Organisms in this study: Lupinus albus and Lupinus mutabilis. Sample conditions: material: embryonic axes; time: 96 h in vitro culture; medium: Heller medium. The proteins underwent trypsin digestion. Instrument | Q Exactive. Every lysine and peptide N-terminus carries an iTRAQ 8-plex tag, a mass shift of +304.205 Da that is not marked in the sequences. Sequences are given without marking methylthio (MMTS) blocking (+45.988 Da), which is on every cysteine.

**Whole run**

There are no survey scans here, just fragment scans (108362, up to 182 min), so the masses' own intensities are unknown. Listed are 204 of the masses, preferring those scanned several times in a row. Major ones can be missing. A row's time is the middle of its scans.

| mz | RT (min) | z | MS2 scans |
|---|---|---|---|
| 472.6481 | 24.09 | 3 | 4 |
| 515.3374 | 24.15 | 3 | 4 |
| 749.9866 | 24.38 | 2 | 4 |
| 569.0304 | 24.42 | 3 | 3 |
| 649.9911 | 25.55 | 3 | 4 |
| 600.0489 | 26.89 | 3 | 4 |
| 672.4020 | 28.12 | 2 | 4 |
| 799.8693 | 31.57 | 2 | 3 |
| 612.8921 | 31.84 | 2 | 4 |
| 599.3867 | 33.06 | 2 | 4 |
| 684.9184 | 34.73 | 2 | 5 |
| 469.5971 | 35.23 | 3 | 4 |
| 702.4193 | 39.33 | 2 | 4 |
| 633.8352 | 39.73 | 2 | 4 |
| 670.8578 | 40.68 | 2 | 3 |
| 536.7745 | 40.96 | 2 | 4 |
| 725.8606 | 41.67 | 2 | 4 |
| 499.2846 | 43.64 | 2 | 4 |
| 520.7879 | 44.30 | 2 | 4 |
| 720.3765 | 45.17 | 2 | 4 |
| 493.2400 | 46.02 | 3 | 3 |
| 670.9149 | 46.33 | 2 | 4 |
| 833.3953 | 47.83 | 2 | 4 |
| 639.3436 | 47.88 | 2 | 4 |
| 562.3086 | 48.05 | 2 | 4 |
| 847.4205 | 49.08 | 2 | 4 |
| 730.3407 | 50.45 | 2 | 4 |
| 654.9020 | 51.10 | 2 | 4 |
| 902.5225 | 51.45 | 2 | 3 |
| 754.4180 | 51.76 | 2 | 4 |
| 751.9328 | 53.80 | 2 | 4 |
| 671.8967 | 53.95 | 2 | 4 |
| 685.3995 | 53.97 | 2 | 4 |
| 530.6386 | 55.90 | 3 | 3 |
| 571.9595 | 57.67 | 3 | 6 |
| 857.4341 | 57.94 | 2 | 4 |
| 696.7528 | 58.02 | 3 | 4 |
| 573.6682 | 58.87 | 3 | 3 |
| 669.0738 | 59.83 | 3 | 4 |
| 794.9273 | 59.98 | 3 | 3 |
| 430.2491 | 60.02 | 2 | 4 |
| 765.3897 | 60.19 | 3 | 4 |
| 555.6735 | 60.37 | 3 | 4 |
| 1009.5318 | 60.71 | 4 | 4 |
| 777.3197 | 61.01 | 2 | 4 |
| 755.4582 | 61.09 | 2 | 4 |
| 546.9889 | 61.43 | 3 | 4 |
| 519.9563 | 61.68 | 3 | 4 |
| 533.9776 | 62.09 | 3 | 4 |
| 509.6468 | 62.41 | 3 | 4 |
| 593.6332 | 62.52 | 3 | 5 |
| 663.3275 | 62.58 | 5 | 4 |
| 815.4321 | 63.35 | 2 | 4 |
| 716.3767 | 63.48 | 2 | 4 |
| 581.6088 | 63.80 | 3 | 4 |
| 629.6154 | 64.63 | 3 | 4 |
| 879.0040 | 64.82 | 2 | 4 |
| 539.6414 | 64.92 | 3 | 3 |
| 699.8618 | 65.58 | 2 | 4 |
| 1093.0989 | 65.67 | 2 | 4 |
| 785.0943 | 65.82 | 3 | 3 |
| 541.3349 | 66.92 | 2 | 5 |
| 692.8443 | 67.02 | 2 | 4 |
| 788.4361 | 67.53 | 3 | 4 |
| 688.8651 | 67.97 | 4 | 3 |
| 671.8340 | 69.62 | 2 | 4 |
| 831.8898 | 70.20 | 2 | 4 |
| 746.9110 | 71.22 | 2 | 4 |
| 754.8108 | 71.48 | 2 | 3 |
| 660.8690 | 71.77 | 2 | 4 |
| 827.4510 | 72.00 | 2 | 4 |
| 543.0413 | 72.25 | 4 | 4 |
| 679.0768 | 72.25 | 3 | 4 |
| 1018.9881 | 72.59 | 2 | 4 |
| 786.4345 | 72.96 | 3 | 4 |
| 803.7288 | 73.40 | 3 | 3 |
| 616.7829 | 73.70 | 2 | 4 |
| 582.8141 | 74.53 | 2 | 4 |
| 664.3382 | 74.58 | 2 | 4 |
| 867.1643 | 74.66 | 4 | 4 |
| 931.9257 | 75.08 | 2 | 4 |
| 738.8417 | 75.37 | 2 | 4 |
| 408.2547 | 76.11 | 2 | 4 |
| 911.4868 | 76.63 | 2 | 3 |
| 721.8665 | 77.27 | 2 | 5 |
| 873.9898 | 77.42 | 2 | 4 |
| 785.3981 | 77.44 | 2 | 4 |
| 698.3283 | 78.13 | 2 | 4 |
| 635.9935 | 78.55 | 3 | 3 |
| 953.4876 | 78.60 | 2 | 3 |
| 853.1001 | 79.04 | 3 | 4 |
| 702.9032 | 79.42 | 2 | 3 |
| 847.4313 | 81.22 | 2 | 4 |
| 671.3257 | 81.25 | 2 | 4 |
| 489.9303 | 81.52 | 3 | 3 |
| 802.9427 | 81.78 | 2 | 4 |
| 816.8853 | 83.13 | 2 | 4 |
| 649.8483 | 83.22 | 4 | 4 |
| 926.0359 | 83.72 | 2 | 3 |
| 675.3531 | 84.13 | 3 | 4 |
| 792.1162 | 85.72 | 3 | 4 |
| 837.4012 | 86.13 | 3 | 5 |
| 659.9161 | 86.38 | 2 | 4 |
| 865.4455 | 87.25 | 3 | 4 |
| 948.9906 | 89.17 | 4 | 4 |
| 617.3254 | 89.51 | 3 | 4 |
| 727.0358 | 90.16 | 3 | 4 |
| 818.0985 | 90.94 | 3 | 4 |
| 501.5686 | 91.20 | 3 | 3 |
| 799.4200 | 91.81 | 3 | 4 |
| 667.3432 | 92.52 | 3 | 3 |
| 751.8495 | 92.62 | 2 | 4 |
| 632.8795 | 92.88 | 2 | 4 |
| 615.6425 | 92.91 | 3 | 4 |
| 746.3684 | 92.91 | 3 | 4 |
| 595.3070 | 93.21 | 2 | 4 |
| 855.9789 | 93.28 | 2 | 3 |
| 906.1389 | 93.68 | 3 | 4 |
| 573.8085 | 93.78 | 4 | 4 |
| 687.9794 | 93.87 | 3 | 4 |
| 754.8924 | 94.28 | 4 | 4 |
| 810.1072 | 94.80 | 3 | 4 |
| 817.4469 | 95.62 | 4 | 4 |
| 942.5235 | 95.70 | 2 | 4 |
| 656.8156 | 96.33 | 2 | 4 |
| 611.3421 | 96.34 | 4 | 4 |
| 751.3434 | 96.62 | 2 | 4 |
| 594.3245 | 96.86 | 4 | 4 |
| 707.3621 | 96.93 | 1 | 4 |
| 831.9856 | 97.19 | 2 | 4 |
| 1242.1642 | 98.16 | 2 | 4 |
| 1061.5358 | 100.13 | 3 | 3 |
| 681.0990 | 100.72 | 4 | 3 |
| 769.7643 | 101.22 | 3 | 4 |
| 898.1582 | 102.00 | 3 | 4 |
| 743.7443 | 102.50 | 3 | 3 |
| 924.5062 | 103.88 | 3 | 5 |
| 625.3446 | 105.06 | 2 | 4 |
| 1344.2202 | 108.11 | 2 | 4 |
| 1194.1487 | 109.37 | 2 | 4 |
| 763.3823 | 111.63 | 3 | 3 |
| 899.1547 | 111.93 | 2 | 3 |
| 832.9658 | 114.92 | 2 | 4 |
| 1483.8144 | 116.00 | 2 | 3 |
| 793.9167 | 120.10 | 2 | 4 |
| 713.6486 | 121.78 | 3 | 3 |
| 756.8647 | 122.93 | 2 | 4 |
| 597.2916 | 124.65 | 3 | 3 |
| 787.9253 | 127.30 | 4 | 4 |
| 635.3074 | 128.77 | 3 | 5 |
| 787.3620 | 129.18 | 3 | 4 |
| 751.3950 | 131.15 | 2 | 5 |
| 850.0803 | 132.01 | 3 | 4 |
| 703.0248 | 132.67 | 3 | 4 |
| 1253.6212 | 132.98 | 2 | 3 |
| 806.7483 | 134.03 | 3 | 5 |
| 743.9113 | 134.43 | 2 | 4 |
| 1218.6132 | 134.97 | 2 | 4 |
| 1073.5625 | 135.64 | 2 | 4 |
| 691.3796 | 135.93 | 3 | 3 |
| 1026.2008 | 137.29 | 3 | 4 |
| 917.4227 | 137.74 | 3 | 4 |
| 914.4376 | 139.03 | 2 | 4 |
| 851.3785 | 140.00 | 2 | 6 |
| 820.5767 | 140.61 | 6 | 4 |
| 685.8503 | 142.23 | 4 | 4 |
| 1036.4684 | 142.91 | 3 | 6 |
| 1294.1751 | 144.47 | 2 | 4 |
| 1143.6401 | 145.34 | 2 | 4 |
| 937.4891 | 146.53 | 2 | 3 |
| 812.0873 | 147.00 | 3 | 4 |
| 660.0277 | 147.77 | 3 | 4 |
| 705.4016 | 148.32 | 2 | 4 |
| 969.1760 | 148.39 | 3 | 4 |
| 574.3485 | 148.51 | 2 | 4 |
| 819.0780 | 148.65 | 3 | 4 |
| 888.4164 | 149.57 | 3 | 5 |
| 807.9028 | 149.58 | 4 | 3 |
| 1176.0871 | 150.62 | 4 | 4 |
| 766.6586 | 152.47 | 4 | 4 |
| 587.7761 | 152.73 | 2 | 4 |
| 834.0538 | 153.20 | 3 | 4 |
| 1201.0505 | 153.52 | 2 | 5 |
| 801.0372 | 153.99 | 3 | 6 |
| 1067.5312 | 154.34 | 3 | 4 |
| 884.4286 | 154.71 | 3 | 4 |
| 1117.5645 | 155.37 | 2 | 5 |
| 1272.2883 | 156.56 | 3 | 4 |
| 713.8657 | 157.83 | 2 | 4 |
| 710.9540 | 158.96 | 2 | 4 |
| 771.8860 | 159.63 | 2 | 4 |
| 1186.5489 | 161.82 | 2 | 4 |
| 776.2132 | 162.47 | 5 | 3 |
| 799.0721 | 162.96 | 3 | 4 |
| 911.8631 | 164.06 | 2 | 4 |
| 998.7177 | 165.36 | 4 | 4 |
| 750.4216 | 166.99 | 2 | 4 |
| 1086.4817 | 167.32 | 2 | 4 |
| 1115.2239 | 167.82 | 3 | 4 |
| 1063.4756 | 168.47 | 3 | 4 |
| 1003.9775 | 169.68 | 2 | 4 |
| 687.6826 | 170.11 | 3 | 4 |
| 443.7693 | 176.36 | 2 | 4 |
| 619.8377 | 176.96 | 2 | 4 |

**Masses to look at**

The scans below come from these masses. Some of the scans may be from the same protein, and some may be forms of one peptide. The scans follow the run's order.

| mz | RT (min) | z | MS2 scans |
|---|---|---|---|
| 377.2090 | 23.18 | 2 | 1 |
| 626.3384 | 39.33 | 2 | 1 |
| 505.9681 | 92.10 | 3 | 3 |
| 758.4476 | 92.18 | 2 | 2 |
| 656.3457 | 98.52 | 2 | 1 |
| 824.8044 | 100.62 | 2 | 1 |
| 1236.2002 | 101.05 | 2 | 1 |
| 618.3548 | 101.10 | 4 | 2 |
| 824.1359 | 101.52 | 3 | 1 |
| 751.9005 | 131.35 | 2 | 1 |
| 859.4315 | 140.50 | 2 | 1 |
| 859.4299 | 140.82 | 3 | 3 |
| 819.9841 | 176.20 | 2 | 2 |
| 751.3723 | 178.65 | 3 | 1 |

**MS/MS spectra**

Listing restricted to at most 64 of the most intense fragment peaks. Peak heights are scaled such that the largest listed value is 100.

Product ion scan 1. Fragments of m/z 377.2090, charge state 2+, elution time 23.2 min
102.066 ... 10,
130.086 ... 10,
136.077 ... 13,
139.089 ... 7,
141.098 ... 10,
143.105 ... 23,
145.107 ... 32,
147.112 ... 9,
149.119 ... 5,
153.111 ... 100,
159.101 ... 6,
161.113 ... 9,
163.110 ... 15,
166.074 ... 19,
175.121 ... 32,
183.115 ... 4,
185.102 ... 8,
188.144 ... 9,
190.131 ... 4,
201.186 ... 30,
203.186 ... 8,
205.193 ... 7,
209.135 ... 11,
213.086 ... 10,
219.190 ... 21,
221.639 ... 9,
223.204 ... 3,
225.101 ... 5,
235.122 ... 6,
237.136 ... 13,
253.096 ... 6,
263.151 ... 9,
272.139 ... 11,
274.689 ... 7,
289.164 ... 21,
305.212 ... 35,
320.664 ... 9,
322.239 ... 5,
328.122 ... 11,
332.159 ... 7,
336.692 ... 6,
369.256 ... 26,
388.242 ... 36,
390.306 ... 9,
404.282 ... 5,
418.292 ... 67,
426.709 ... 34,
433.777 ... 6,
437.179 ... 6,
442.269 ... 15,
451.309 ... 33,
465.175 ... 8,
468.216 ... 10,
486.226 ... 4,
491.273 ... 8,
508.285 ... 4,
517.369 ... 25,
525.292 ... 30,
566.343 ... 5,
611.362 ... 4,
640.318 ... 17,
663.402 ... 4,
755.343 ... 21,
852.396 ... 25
What each peak is: nothing assigned
Best match: unknown

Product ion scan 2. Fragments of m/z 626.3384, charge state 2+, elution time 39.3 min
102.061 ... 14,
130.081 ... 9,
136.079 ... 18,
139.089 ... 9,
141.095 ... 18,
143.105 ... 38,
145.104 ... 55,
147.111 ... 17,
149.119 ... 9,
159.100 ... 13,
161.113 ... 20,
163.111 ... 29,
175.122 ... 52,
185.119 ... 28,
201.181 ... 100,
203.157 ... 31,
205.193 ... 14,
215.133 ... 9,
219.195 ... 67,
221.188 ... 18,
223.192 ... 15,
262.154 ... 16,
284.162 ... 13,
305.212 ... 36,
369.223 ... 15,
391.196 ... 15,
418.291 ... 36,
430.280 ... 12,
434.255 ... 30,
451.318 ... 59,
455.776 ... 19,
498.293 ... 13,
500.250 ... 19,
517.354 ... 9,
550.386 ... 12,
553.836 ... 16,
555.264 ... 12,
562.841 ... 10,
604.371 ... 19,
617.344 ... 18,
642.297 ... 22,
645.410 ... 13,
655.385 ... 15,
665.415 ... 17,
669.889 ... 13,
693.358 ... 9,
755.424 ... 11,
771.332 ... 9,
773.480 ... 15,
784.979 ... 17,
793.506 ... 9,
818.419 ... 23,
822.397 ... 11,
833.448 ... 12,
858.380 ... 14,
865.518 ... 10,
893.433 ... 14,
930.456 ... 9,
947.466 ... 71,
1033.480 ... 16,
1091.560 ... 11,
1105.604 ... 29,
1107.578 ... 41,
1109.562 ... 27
What each peak is: y1 175.122, y4 430.280, y7 818.419, b1 434.255, b3 693.358, b4 822.397, b5 893.433, whole tag 305.212
Best match: EMQEALAR
Estimated confidence: 90%
Protein: Eukaryotic translation initiation factor 5B (Lalb_Chr06g0161531, A0A6A4QAU6, Lupinus albus)

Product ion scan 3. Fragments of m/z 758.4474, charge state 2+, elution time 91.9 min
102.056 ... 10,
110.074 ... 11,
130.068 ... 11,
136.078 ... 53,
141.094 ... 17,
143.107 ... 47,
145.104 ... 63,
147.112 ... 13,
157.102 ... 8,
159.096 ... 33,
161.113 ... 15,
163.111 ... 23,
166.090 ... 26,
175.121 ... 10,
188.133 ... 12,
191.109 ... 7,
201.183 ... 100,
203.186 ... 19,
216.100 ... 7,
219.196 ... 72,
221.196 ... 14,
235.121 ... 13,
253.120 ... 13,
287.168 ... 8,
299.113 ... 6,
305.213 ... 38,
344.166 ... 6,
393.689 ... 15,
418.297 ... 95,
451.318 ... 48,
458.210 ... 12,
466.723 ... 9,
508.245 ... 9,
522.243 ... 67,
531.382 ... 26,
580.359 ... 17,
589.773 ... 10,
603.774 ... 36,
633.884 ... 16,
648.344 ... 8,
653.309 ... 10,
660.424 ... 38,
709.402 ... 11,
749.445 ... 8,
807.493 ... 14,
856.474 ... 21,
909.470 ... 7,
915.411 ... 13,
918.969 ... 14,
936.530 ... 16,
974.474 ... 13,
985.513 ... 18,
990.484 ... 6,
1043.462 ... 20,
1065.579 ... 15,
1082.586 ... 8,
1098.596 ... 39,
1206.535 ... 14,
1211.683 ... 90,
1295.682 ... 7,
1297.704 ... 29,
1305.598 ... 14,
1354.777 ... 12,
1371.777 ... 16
What each peak is: y1 451.318, y2 580.359, y3 709.402, y4 856.474, y5 985.513, y6 1098.596, b1 418.297, b2 531.382, b3 660.424, b4 807.493, b5 936.530, b6 1065.579, precursor-H2O 2+ 749.445, immonium E 102.056, whole tag 305.213
Best match: ILEFEEK
Estimated confidence: 99%
Protein: Putative spleen exonuclease (Lalb_Chr01g0009291, A0A6A4R241, Lupinus albus)

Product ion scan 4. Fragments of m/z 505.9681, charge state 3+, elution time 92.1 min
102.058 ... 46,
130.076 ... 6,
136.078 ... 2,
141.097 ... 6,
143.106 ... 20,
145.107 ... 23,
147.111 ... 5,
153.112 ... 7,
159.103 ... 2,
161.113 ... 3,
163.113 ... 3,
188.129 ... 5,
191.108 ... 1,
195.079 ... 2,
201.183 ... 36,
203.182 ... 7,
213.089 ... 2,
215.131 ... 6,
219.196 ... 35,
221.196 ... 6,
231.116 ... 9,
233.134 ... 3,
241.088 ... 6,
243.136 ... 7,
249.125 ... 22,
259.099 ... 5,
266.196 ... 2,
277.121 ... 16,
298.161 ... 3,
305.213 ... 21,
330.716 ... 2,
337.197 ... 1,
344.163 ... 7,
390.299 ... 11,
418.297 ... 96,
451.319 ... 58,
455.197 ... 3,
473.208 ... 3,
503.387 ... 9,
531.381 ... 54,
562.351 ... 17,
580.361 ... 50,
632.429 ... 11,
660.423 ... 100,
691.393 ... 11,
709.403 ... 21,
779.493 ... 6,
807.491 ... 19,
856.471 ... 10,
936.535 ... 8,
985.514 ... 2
Same neutral mass as scan 3, in a different charge state and at about the same time. Shared peaks include that scan's b3, b4, b5, y1, y2, y3, y4 and y5.
What each peak is: y1 451.319, y2 580.361, y3 709.403, y4 856.471, y5 985.514, b1 418.297, b2 531.381, b3 660.423, b4 807.491, b5 936.535, y2-H2O 562.351, y3-H2O 691.393, a1 390.299, a2 503.387, a3 632.429, a4 779.493, internal LE 243.136, internal EF-CO 249.125, internal EF 277.121, whole tag 305.213
Best match: ILEFEEK
Estimated confidence: 99%
Protein: Putative spleen exonuclease (Lalb_Chr01g0009291, A0A6A4R241, Lupinus albus)

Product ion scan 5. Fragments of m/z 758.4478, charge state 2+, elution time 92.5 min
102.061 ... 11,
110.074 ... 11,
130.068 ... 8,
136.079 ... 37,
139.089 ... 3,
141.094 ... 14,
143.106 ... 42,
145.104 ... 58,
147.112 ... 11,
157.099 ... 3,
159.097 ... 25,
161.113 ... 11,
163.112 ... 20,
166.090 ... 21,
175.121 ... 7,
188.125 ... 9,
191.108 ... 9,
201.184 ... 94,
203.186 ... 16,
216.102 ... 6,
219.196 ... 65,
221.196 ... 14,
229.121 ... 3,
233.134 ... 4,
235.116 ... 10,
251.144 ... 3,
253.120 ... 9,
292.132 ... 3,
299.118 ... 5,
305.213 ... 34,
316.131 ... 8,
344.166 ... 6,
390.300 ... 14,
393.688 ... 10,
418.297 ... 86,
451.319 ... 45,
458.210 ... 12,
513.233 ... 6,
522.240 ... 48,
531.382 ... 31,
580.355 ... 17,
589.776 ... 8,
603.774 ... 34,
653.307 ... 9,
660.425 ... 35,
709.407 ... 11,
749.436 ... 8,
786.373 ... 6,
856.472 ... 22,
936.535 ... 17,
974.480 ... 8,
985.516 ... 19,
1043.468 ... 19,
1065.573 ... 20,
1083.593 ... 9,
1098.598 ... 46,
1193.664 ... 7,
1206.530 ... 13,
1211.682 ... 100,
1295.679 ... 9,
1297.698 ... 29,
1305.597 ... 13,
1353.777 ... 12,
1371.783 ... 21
Same precursor as scan 3. Shared peaks include scan 3's b3, b5, b6, y1, y3, y4, y5 and y6.
What each peak is: y1 451.319, y3 709.407, y4 856.472, y5 985.516, y6 1098.598, b1 418.297, b2 531.382, b3 660.425, b5 936.535, b6 1065.573, a1 390.300, precursor-H2O 2+ 749.436, whole tag 305.213
Best match: ILEFEEK
Estimated confidence: 99%
Protein: Putative spleen exonuclease (Lalb_Chr01g0009291, A0A6A4R241, Lupinus albus)

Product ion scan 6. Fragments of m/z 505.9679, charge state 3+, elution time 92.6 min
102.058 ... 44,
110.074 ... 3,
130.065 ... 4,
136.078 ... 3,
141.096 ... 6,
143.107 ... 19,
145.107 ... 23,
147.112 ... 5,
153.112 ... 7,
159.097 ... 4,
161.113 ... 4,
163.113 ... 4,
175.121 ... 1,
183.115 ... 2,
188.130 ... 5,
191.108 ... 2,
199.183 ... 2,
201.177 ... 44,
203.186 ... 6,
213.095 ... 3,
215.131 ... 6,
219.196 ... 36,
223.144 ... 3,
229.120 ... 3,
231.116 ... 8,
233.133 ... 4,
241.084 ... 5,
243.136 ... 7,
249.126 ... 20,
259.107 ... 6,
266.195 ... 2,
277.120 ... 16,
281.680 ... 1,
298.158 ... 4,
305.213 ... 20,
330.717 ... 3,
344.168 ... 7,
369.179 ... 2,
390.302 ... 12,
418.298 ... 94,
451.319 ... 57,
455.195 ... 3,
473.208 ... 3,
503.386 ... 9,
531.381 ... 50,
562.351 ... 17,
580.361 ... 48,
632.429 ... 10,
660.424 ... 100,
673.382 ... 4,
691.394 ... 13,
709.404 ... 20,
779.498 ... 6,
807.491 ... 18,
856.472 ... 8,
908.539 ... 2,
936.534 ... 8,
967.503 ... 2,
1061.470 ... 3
Same precursor as scan 4. Recurring here: that scan's b2, b3, b4, b5, y1, y2, y3 and y4.
What each peak is: y1 451.319, y2 580.361, y3 709.404, y4 856.472, b1 418.298, b2 531.381, b3 660.424, b4 807.491, b5 936.534, y2-H2O 562.351, y2-H2O 2+ 281.680, y3-H2O 691.394, y5-H2O 967.503, a1 390.302, a2 503.386, a3 632.429, a4 779.498, a5 908.539, internal LE 243.136, internal EF-CO 249.126, internal EF-H2O 259.107, internal EF 277.120, whole tag 305.213
Best match: ILEFEEK
Estimated confidence: 99%
Protein: Putative spleen exonuclease (Lalb_Chr01g0009291, A0A6A4R241, Lupinus albus)

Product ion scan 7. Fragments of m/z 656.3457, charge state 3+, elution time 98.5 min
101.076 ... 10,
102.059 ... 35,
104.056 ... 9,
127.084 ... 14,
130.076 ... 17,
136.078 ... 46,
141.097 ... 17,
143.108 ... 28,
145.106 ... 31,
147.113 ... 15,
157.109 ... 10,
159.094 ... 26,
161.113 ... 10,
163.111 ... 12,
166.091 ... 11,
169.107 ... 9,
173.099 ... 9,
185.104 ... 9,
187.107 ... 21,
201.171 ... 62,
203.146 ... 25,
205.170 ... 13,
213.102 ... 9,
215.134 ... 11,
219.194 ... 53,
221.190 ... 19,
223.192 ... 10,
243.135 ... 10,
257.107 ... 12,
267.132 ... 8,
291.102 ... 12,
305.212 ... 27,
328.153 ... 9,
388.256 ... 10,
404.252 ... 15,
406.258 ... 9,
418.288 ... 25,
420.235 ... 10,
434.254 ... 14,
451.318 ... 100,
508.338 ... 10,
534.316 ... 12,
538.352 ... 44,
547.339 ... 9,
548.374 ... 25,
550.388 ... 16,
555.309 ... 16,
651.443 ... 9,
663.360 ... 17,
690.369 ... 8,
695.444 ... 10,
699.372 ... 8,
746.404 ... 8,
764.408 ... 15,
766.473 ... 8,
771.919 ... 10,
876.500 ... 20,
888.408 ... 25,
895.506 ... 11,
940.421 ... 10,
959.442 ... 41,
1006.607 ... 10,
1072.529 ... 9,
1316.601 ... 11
What each peak is: y1 451.318, y2 538.352, y3 651.443, y4 766.473, y5 895.506, b2 555.309, b5 888.408, b6 959.442, b7 1072.529, b9 1316.601, immonium M 104.056, immonium Y 136.078, whole tag 305.212
Best match: SYMSDAIEDISK
Estimated confidence: 99%
Protein: Exocyst complex component SEC5 (Lalb_Chr21g0305741, A0A6A4N409, Lupinus albus)

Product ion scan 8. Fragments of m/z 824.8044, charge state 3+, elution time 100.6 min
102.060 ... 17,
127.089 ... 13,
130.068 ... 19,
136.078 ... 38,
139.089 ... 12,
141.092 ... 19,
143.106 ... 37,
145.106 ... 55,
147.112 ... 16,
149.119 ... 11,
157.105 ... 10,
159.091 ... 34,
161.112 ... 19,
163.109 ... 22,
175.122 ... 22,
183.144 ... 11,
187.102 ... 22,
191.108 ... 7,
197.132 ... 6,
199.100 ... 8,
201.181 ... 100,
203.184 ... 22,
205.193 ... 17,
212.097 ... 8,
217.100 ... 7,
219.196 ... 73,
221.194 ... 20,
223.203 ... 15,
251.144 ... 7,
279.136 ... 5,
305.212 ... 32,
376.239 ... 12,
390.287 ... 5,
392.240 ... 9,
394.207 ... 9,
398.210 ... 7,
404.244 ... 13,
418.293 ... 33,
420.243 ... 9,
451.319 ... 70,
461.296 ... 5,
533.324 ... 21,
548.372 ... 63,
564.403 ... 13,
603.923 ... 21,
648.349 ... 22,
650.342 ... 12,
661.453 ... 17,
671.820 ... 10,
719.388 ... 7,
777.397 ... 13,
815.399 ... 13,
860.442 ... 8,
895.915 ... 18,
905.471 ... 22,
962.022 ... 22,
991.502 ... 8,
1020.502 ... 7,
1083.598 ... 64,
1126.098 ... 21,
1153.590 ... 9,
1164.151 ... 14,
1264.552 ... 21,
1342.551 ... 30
What each peak is: y1 451.319, y2 548.372, y3 661.453, y5 2+ 603.923, b1 418.293, b2 533.324, b3 648.349, b4 777.397, b6 1020.502, b8 1264.552, b10 2+ 905.471, b11 2+ 962.022, immonium W 159.091, whole tag 305.212
Best match: LDDEGWEDLKLPK as its M+2 isotope
Estimated confidence: 99%
Protein: 3-hydroxyisobutyryl-CoA hydrolase (Lalb_Chr12g0210131, A0A6A4PPE3, Lupinus albus)

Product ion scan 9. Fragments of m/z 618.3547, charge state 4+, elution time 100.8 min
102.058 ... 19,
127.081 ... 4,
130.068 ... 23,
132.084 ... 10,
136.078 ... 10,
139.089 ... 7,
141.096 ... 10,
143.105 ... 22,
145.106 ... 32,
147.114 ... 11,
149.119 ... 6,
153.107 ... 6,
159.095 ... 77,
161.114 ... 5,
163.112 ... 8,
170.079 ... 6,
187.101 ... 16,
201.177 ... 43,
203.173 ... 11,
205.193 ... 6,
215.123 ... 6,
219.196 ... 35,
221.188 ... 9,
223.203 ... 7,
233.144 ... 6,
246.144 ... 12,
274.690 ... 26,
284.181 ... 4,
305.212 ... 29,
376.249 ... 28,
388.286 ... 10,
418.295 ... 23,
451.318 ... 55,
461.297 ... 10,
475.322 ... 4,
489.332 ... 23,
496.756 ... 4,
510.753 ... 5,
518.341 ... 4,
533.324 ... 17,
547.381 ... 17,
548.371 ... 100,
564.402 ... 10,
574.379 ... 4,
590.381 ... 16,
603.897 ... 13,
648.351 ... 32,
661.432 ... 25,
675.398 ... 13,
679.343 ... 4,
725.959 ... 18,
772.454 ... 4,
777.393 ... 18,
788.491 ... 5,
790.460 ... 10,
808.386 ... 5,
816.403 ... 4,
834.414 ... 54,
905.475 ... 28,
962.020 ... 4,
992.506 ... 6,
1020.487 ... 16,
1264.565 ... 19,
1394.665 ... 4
What each peak is: y1 451.318, y2 548.371, y2 2+ 274.690, y4 2+ 547.381, y6 2+ 661.432, y7 2+ 725.959, b1 418.295, b2 533.324, b3 648.351, b4 777.393, b5 834.414, b6 1020.487, b8 1264.565, b10 2+ 905.475, b11 2+ 962.020, b5-H2O 816.403, internal EDLK 790.460, whole tag 305.212
Best match: LDDEGWEDLKLPK
Estimated confidence: 99%
Protein: 3-hydroxyisobutyryl-CoA hydrolase (Lalb_Chr12g0210131, A0A6A4PPE3, Lupinus albus)

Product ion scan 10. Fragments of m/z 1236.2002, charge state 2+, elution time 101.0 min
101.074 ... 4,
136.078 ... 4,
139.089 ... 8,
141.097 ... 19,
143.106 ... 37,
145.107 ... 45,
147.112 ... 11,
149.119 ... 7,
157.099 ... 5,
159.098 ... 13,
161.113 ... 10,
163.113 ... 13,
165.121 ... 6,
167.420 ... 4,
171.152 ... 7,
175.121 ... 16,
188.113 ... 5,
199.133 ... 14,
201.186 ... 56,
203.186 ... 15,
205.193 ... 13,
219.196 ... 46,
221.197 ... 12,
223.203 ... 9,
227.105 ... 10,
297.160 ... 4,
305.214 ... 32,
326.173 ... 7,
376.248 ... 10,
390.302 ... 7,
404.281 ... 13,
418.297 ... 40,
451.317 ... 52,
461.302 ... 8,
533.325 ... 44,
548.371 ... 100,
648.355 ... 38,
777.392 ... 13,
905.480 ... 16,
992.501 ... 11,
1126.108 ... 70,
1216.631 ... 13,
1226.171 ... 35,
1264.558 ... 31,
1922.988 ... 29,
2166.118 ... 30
What each peak is: y1 451.317, y2 548.371, b1 418.297, b2 533.325, b3 648.355, b4 777.392, b8 1264.558, b10 2+ 905.480, a1 390.302, whole tag 305.214
Best match: LDDEGWEDLKLPK as its M+1 isotope
Estimated confidence: 99%
Protein: 3-hydroxyisobutyryl-CoA hydrolase (Lalb_Chr12g0210131, A0A6A4PPE3, Lupinus albus)

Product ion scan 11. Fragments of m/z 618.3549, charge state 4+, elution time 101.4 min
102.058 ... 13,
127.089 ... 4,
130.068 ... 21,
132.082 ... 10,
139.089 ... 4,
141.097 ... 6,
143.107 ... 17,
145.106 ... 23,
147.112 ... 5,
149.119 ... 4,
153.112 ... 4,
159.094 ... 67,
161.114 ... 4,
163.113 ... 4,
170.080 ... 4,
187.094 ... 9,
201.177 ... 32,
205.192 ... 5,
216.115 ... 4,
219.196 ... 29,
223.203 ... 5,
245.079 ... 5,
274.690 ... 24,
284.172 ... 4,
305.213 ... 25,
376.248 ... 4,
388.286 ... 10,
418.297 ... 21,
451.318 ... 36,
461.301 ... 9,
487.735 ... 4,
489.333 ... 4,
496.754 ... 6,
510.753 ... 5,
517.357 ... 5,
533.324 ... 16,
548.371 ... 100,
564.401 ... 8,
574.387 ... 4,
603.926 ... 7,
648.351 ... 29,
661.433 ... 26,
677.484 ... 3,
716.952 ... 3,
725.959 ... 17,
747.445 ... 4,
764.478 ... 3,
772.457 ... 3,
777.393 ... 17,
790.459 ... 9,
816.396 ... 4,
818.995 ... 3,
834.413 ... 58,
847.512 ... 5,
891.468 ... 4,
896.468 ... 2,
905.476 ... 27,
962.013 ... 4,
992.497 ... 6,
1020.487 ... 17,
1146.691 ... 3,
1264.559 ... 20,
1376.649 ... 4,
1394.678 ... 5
Same precursor as scan 9. The peaks in common include scan 9's b8, b10 2+, b11 2+, y1, y2, y2 2+, y6 2+ and y7 2+.
What each peak is: y1 451.318, y2 548.371, y2 2+ 274.690, y5 2+ 603.926, y6 2+ 661.433, y7 2+ 725.959, y8 2+ 818.995, y9 2+ 847.512, b1 418.297, b2 533.324, b3 648.351, b4 777.393, b5 834.413, b6 1020.487, b8 1264.559, b10 2+ 905.476, b11 2+ 962.013, y7-H2O 2+ 716.952, b5-H2O 816.396, b10-H2O 2+ 896.468, a6 992.497, internal DE 245.079, internal EDLK 790.459, immonium W 159.094, whole tag 305.213
Best match: LDDEGWEDLKLPK
Estimated confidence: 99%
Protein: 3-hydroxyisobutyryl-CoA hydrolase (Lalb_Chr12g0210131, A0A6A4PPE3, Lupinus albus)

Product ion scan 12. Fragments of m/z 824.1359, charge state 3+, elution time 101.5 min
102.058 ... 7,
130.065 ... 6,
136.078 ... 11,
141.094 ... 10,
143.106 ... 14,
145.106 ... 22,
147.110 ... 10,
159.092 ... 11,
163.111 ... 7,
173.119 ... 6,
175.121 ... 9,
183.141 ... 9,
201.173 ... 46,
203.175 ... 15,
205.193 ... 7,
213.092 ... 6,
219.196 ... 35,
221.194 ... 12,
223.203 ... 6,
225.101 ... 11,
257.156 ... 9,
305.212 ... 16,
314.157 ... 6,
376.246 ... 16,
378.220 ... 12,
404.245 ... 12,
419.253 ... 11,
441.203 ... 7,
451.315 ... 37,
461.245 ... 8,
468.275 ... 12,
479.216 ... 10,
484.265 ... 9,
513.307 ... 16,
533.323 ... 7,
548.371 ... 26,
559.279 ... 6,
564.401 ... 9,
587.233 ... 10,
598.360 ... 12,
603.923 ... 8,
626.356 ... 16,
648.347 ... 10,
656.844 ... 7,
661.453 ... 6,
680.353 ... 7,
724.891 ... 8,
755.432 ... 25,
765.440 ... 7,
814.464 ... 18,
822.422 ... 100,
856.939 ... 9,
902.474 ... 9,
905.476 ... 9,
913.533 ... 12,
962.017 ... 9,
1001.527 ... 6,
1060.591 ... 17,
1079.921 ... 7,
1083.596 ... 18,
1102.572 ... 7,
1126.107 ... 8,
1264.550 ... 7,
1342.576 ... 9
Same neutral mass as scan 9, in a different charge state. Shared peaks include that scan's b2, b3, b8, b10 2+, b11 2+, y1 and y2.
What each peak is: y1 451.315, y2 548.371, y3 661.453, y5 2+ 603.923, b2 533.323, b3 648.347, b8 1264.550, b10 2+ 905.476, b11 2+ 962.017, b12-H2O 2+ 1001.527, immonium W 159.092, whole tag 305.212
Best match: LDDEGWEDLKLPK
Estimated confidence: 99%
Protein: 3-hydroxyisobutyryl-CoA hydrolase (Lalb_Chr12g0210131, A0A6A4PPE3, Lupinus albus)

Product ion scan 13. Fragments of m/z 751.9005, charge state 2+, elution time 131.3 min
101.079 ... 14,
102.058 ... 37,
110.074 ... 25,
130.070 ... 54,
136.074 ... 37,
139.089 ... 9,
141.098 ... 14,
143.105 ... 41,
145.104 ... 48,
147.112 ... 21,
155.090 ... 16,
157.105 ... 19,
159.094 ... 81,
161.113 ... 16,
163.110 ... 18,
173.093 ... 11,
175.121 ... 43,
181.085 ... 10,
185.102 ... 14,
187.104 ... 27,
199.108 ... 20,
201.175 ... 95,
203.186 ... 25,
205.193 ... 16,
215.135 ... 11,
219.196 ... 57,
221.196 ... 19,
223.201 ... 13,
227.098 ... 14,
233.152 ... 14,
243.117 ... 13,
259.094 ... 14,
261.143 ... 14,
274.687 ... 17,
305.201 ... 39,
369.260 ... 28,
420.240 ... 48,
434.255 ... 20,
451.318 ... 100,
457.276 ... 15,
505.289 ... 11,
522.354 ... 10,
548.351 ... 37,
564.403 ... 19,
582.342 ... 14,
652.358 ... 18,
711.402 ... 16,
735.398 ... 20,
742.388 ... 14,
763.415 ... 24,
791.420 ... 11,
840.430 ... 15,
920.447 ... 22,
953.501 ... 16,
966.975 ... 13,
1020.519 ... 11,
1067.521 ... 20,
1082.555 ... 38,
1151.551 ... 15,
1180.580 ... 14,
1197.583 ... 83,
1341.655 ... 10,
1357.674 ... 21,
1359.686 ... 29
What each peak is: y1 175.121, y4 582.342, y6 840.430, y7 953.501, y8 1082.555, b1 420.240, b4 791.420, b5 920.447, b6 1067.521, a4 763.415, precursor-H2O 2+ 742.388
Best match: DEIEEFIFR as its M+1 isotope
Estimated confidence: 90%
Protein: Putative TLDc domain, EF-hand domain pair protein (Lalb_Chr20g0111521, A0A6A5NI05, Lupinus albus)

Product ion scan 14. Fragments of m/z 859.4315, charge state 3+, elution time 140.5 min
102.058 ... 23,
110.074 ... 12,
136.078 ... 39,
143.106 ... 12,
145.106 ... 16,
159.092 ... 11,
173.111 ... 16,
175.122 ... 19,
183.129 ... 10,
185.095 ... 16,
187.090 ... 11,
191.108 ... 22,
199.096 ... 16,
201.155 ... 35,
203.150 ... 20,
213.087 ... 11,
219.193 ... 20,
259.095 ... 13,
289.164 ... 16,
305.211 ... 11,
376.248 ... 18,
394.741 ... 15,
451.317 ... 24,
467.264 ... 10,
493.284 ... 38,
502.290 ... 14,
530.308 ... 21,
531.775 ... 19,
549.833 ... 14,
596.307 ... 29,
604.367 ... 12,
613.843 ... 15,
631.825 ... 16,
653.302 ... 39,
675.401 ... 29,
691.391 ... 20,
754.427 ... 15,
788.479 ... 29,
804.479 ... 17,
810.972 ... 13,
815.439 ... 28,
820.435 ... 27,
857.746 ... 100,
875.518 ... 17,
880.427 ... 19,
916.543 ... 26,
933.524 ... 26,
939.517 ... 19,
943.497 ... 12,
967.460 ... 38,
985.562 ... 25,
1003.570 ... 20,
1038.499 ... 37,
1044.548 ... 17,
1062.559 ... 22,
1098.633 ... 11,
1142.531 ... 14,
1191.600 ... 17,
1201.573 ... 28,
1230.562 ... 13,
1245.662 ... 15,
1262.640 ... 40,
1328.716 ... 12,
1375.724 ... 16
What each peak is: y1 175.122, y5 653.302, y8 880.427, y9 967.460, y10 1038.499, y11 1201.573, b5 820.435, b6 933.524, b7 1062.559, b8 1191.600, b9 1262.640, b10 1375.724, b7-H2O 1044.548, immonium H 110.074, immonium Y 136.078, whole tag 305.211
Best match: TIEGDLEEALYASGAVPEHDR
Estimated confidence: 99%
Protein: Putative pseudouridylate synthase, tRNA pseudouridine(38-40) synthase (Lalb_Chr07g0179761, A0A6A5MWN2, Lupinus albus)

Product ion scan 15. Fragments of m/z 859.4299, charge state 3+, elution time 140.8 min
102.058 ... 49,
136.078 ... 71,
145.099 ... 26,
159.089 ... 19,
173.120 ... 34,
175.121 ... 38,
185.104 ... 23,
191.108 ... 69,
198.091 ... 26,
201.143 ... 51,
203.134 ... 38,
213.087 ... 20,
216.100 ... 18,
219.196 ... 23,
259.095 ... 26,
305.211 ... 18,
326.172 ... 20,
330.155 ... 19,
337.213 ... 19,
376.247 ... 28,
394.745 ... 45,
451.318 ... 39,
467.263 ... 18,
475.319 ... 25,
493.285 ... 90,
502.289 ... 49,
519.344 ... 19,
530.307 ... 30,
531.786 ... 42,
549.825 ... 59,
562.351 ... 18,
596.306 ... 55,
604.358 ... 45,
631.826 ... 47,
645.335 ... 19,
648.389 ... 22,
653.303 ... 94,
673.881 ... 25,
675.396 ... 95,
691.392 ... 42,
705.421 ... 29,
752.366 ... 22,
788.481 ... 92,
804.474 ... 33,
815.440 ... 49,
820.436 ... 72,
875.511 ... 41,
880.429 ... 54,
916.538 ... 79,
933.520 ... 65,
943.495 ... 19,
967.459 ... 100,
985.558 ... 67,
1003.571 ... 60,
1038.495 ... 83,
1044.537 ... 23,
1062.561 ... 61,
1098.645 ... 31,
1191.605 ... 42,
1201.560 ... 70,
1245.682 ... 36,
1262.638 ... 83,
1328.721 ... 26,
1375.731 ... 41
Same precursor as scan 14 and at about the same time. Shared peaks include that scan's b9, b10, y1, y5, y8, y9, y10 and y11.
What each peak is: y1 175.121, y5 653.303, y6 752.366, y8 880.429, y9 967.459, y10 1038.495, y11 1201.560, b2 519.344, b3 648.389, b5 820.436, b6 933.520, b7 1062.561, b8 1191.605, b9 1262.638, b10 1375.731, internal ASG 216.100, internal VPE 326.172, immonium Y 136.078, whole tag 305.211
Best match: TIEGDLEEALYASGAVPEHDR
Estimated confidence: 99%
Protein: Putative pseudouridylate synthase, tRNA pseudouridine(38-40) synthase (Lalb_Chr07g0179761, A0A6A5MWN2, Lupinus albus)

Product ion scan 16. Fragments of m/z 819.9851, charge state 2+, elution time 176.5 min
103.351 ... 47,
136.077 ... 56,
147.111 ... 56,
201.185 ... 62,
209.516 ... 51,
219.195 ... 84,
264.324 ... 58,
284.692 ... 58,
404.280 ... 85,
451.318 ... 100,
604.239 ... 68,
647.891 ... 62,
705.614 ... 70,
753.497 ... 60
What each peak is: nothing assigned
Best match: not identified

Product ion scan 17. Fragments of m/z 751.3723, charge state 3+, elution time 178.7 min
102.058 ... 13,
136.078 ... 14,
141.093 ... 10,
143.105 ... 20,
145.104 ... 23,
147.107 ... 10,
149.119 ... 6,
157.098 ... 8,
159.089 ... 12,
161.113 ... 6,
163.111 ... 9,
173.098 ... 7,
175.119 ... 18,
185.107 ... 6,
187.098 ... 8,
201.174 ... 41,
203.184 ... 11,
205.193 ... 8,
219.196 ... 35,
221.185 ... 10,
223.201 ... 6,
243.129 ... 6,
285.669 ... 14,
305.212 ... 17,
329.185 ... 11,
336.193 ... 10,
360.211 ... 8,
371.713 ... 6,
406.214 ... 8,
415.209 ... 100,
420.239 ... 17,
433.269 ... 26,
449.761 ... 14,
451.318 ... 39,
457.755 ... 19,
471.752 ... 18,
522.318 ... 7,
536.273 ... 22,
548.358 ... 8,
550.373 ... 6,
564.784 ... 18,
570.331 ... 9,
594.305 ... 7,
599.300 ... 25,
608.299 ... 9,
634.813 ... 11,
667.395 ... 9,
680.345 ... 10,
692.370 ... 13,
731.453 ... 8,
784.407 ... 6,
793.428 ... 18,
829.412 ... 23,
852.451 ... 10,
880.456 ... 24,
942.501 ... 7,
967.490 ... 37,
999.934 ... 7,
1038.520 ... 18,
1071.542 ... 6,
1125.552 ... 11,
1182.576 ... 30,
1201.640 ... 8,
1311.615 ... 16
What each peak is: y1 175.119, y5 692.370, y6 793.428, y7 880.456, b1 433.269, b2 570.331, b2 2+ 285.669, b3 2+ 329.185, b5 829.412, b5 2+ 415.209, b6 942.501, b6 2+ 471.752, b7 1071.542, b7 2+ 536.273, b8-NH3 1125.552, whole tag 305.212
Best match: QHSGDIEASAASTFQLQ(deam)R as its M+1 isotope
Estimated confidence: 35%
Alternative assignments: QHSGDIEASAASTFQ(deam)LQR as its M+1 isotope (confidence 15%)
Protein: Uncharacterized protein (LLUT_LOCUS7614, A0AAV1WBZ3, Lupinus luteus), if the peptide is right

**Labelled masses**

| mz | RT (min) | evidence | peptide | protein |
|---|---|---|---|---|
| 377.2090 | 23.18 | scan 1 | unknown | - |
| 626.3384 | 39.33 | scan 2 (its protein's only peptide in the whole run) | EMQEALAR | Eukaryotic translation initiation factor 5B (A0A6A4QAU6) (rests on one peptide) |
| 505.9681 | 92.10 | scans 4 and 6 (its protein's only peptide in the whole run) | ILEFEEK | Putative spleen exonuclease (A0A6A4R241) (rests on one peptide) |
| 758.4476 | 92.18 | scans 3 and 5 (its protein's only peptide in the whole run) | ILEFEEK | Putative spleen exonuclease (A0A6A4R241) (rests on one peptide) |
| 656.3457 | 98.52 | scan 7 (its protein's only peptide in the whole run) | SYMSDAIEDISK | Exocyst complex component SEC5 (A0A6A4N409) (rests on one peptide) |
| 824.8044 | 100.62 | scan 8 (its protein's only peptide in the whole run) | LDDEGWEDLKLPK as its M+2 isotope | 3-hydroxyisobutyryl-CoA hydrolase (A0A6A4PPE3) (rests on one peptide) |
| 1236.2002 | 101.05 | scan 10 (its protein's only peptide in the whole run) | LDDEGWEDLKLPK as its M+1 isotope | 3-hydroxyisobutyryl-CoA hydrolase (A0A6A4PPE3) (rests on one peptide) |
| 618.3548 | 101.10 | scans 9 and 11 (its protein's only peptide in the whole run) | LDDEGWEDLKLPK | 3-hydroxyisobutyryl-CoA hydrolase (A0A6A4PPE3) (rests on one peptide) |
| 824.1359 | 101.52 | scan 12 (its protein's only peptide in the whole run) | LDDEGWEDLKLPK | 3-hydroxyisobutyryl-CoA hydrolase (A0A6A4PPE3) (rests on one peptide) |
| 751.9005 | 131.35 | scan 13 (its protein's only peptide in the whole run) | DEIEEFIFR as its M+1 isotope | Putative TLDc domain, EF-hand domain pair protein (A0A6A5NI05) (rests on one peptide) |
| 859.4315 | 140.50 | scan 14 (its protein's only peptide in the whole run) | TIEGDLEEALYASGAVPEHDR | Putative pseudouridylate synthase, tRNA pseudouridine(38-40) synthase (A0A6A5MWN2) (rests on one peptide) |
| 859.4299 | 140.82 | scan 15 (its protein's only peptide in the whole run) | TIEGDLEEALYASGAVPEHDR | Putative pseudouridylate synthase, tRNA pseudouridine(38-40) synthase (A0A6A5MWN2) (rests on one peptide) |
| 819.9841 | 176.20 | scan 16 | unknown | - |
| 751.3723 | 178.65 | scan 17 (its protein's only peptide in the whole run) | QHSGDIEASAASTFQLQ(deam)R as its M+1 isotope (only a guess) | Uncharacterized protein (A0AAV1WBZ3), if the peptide is right (rests on one peptide) |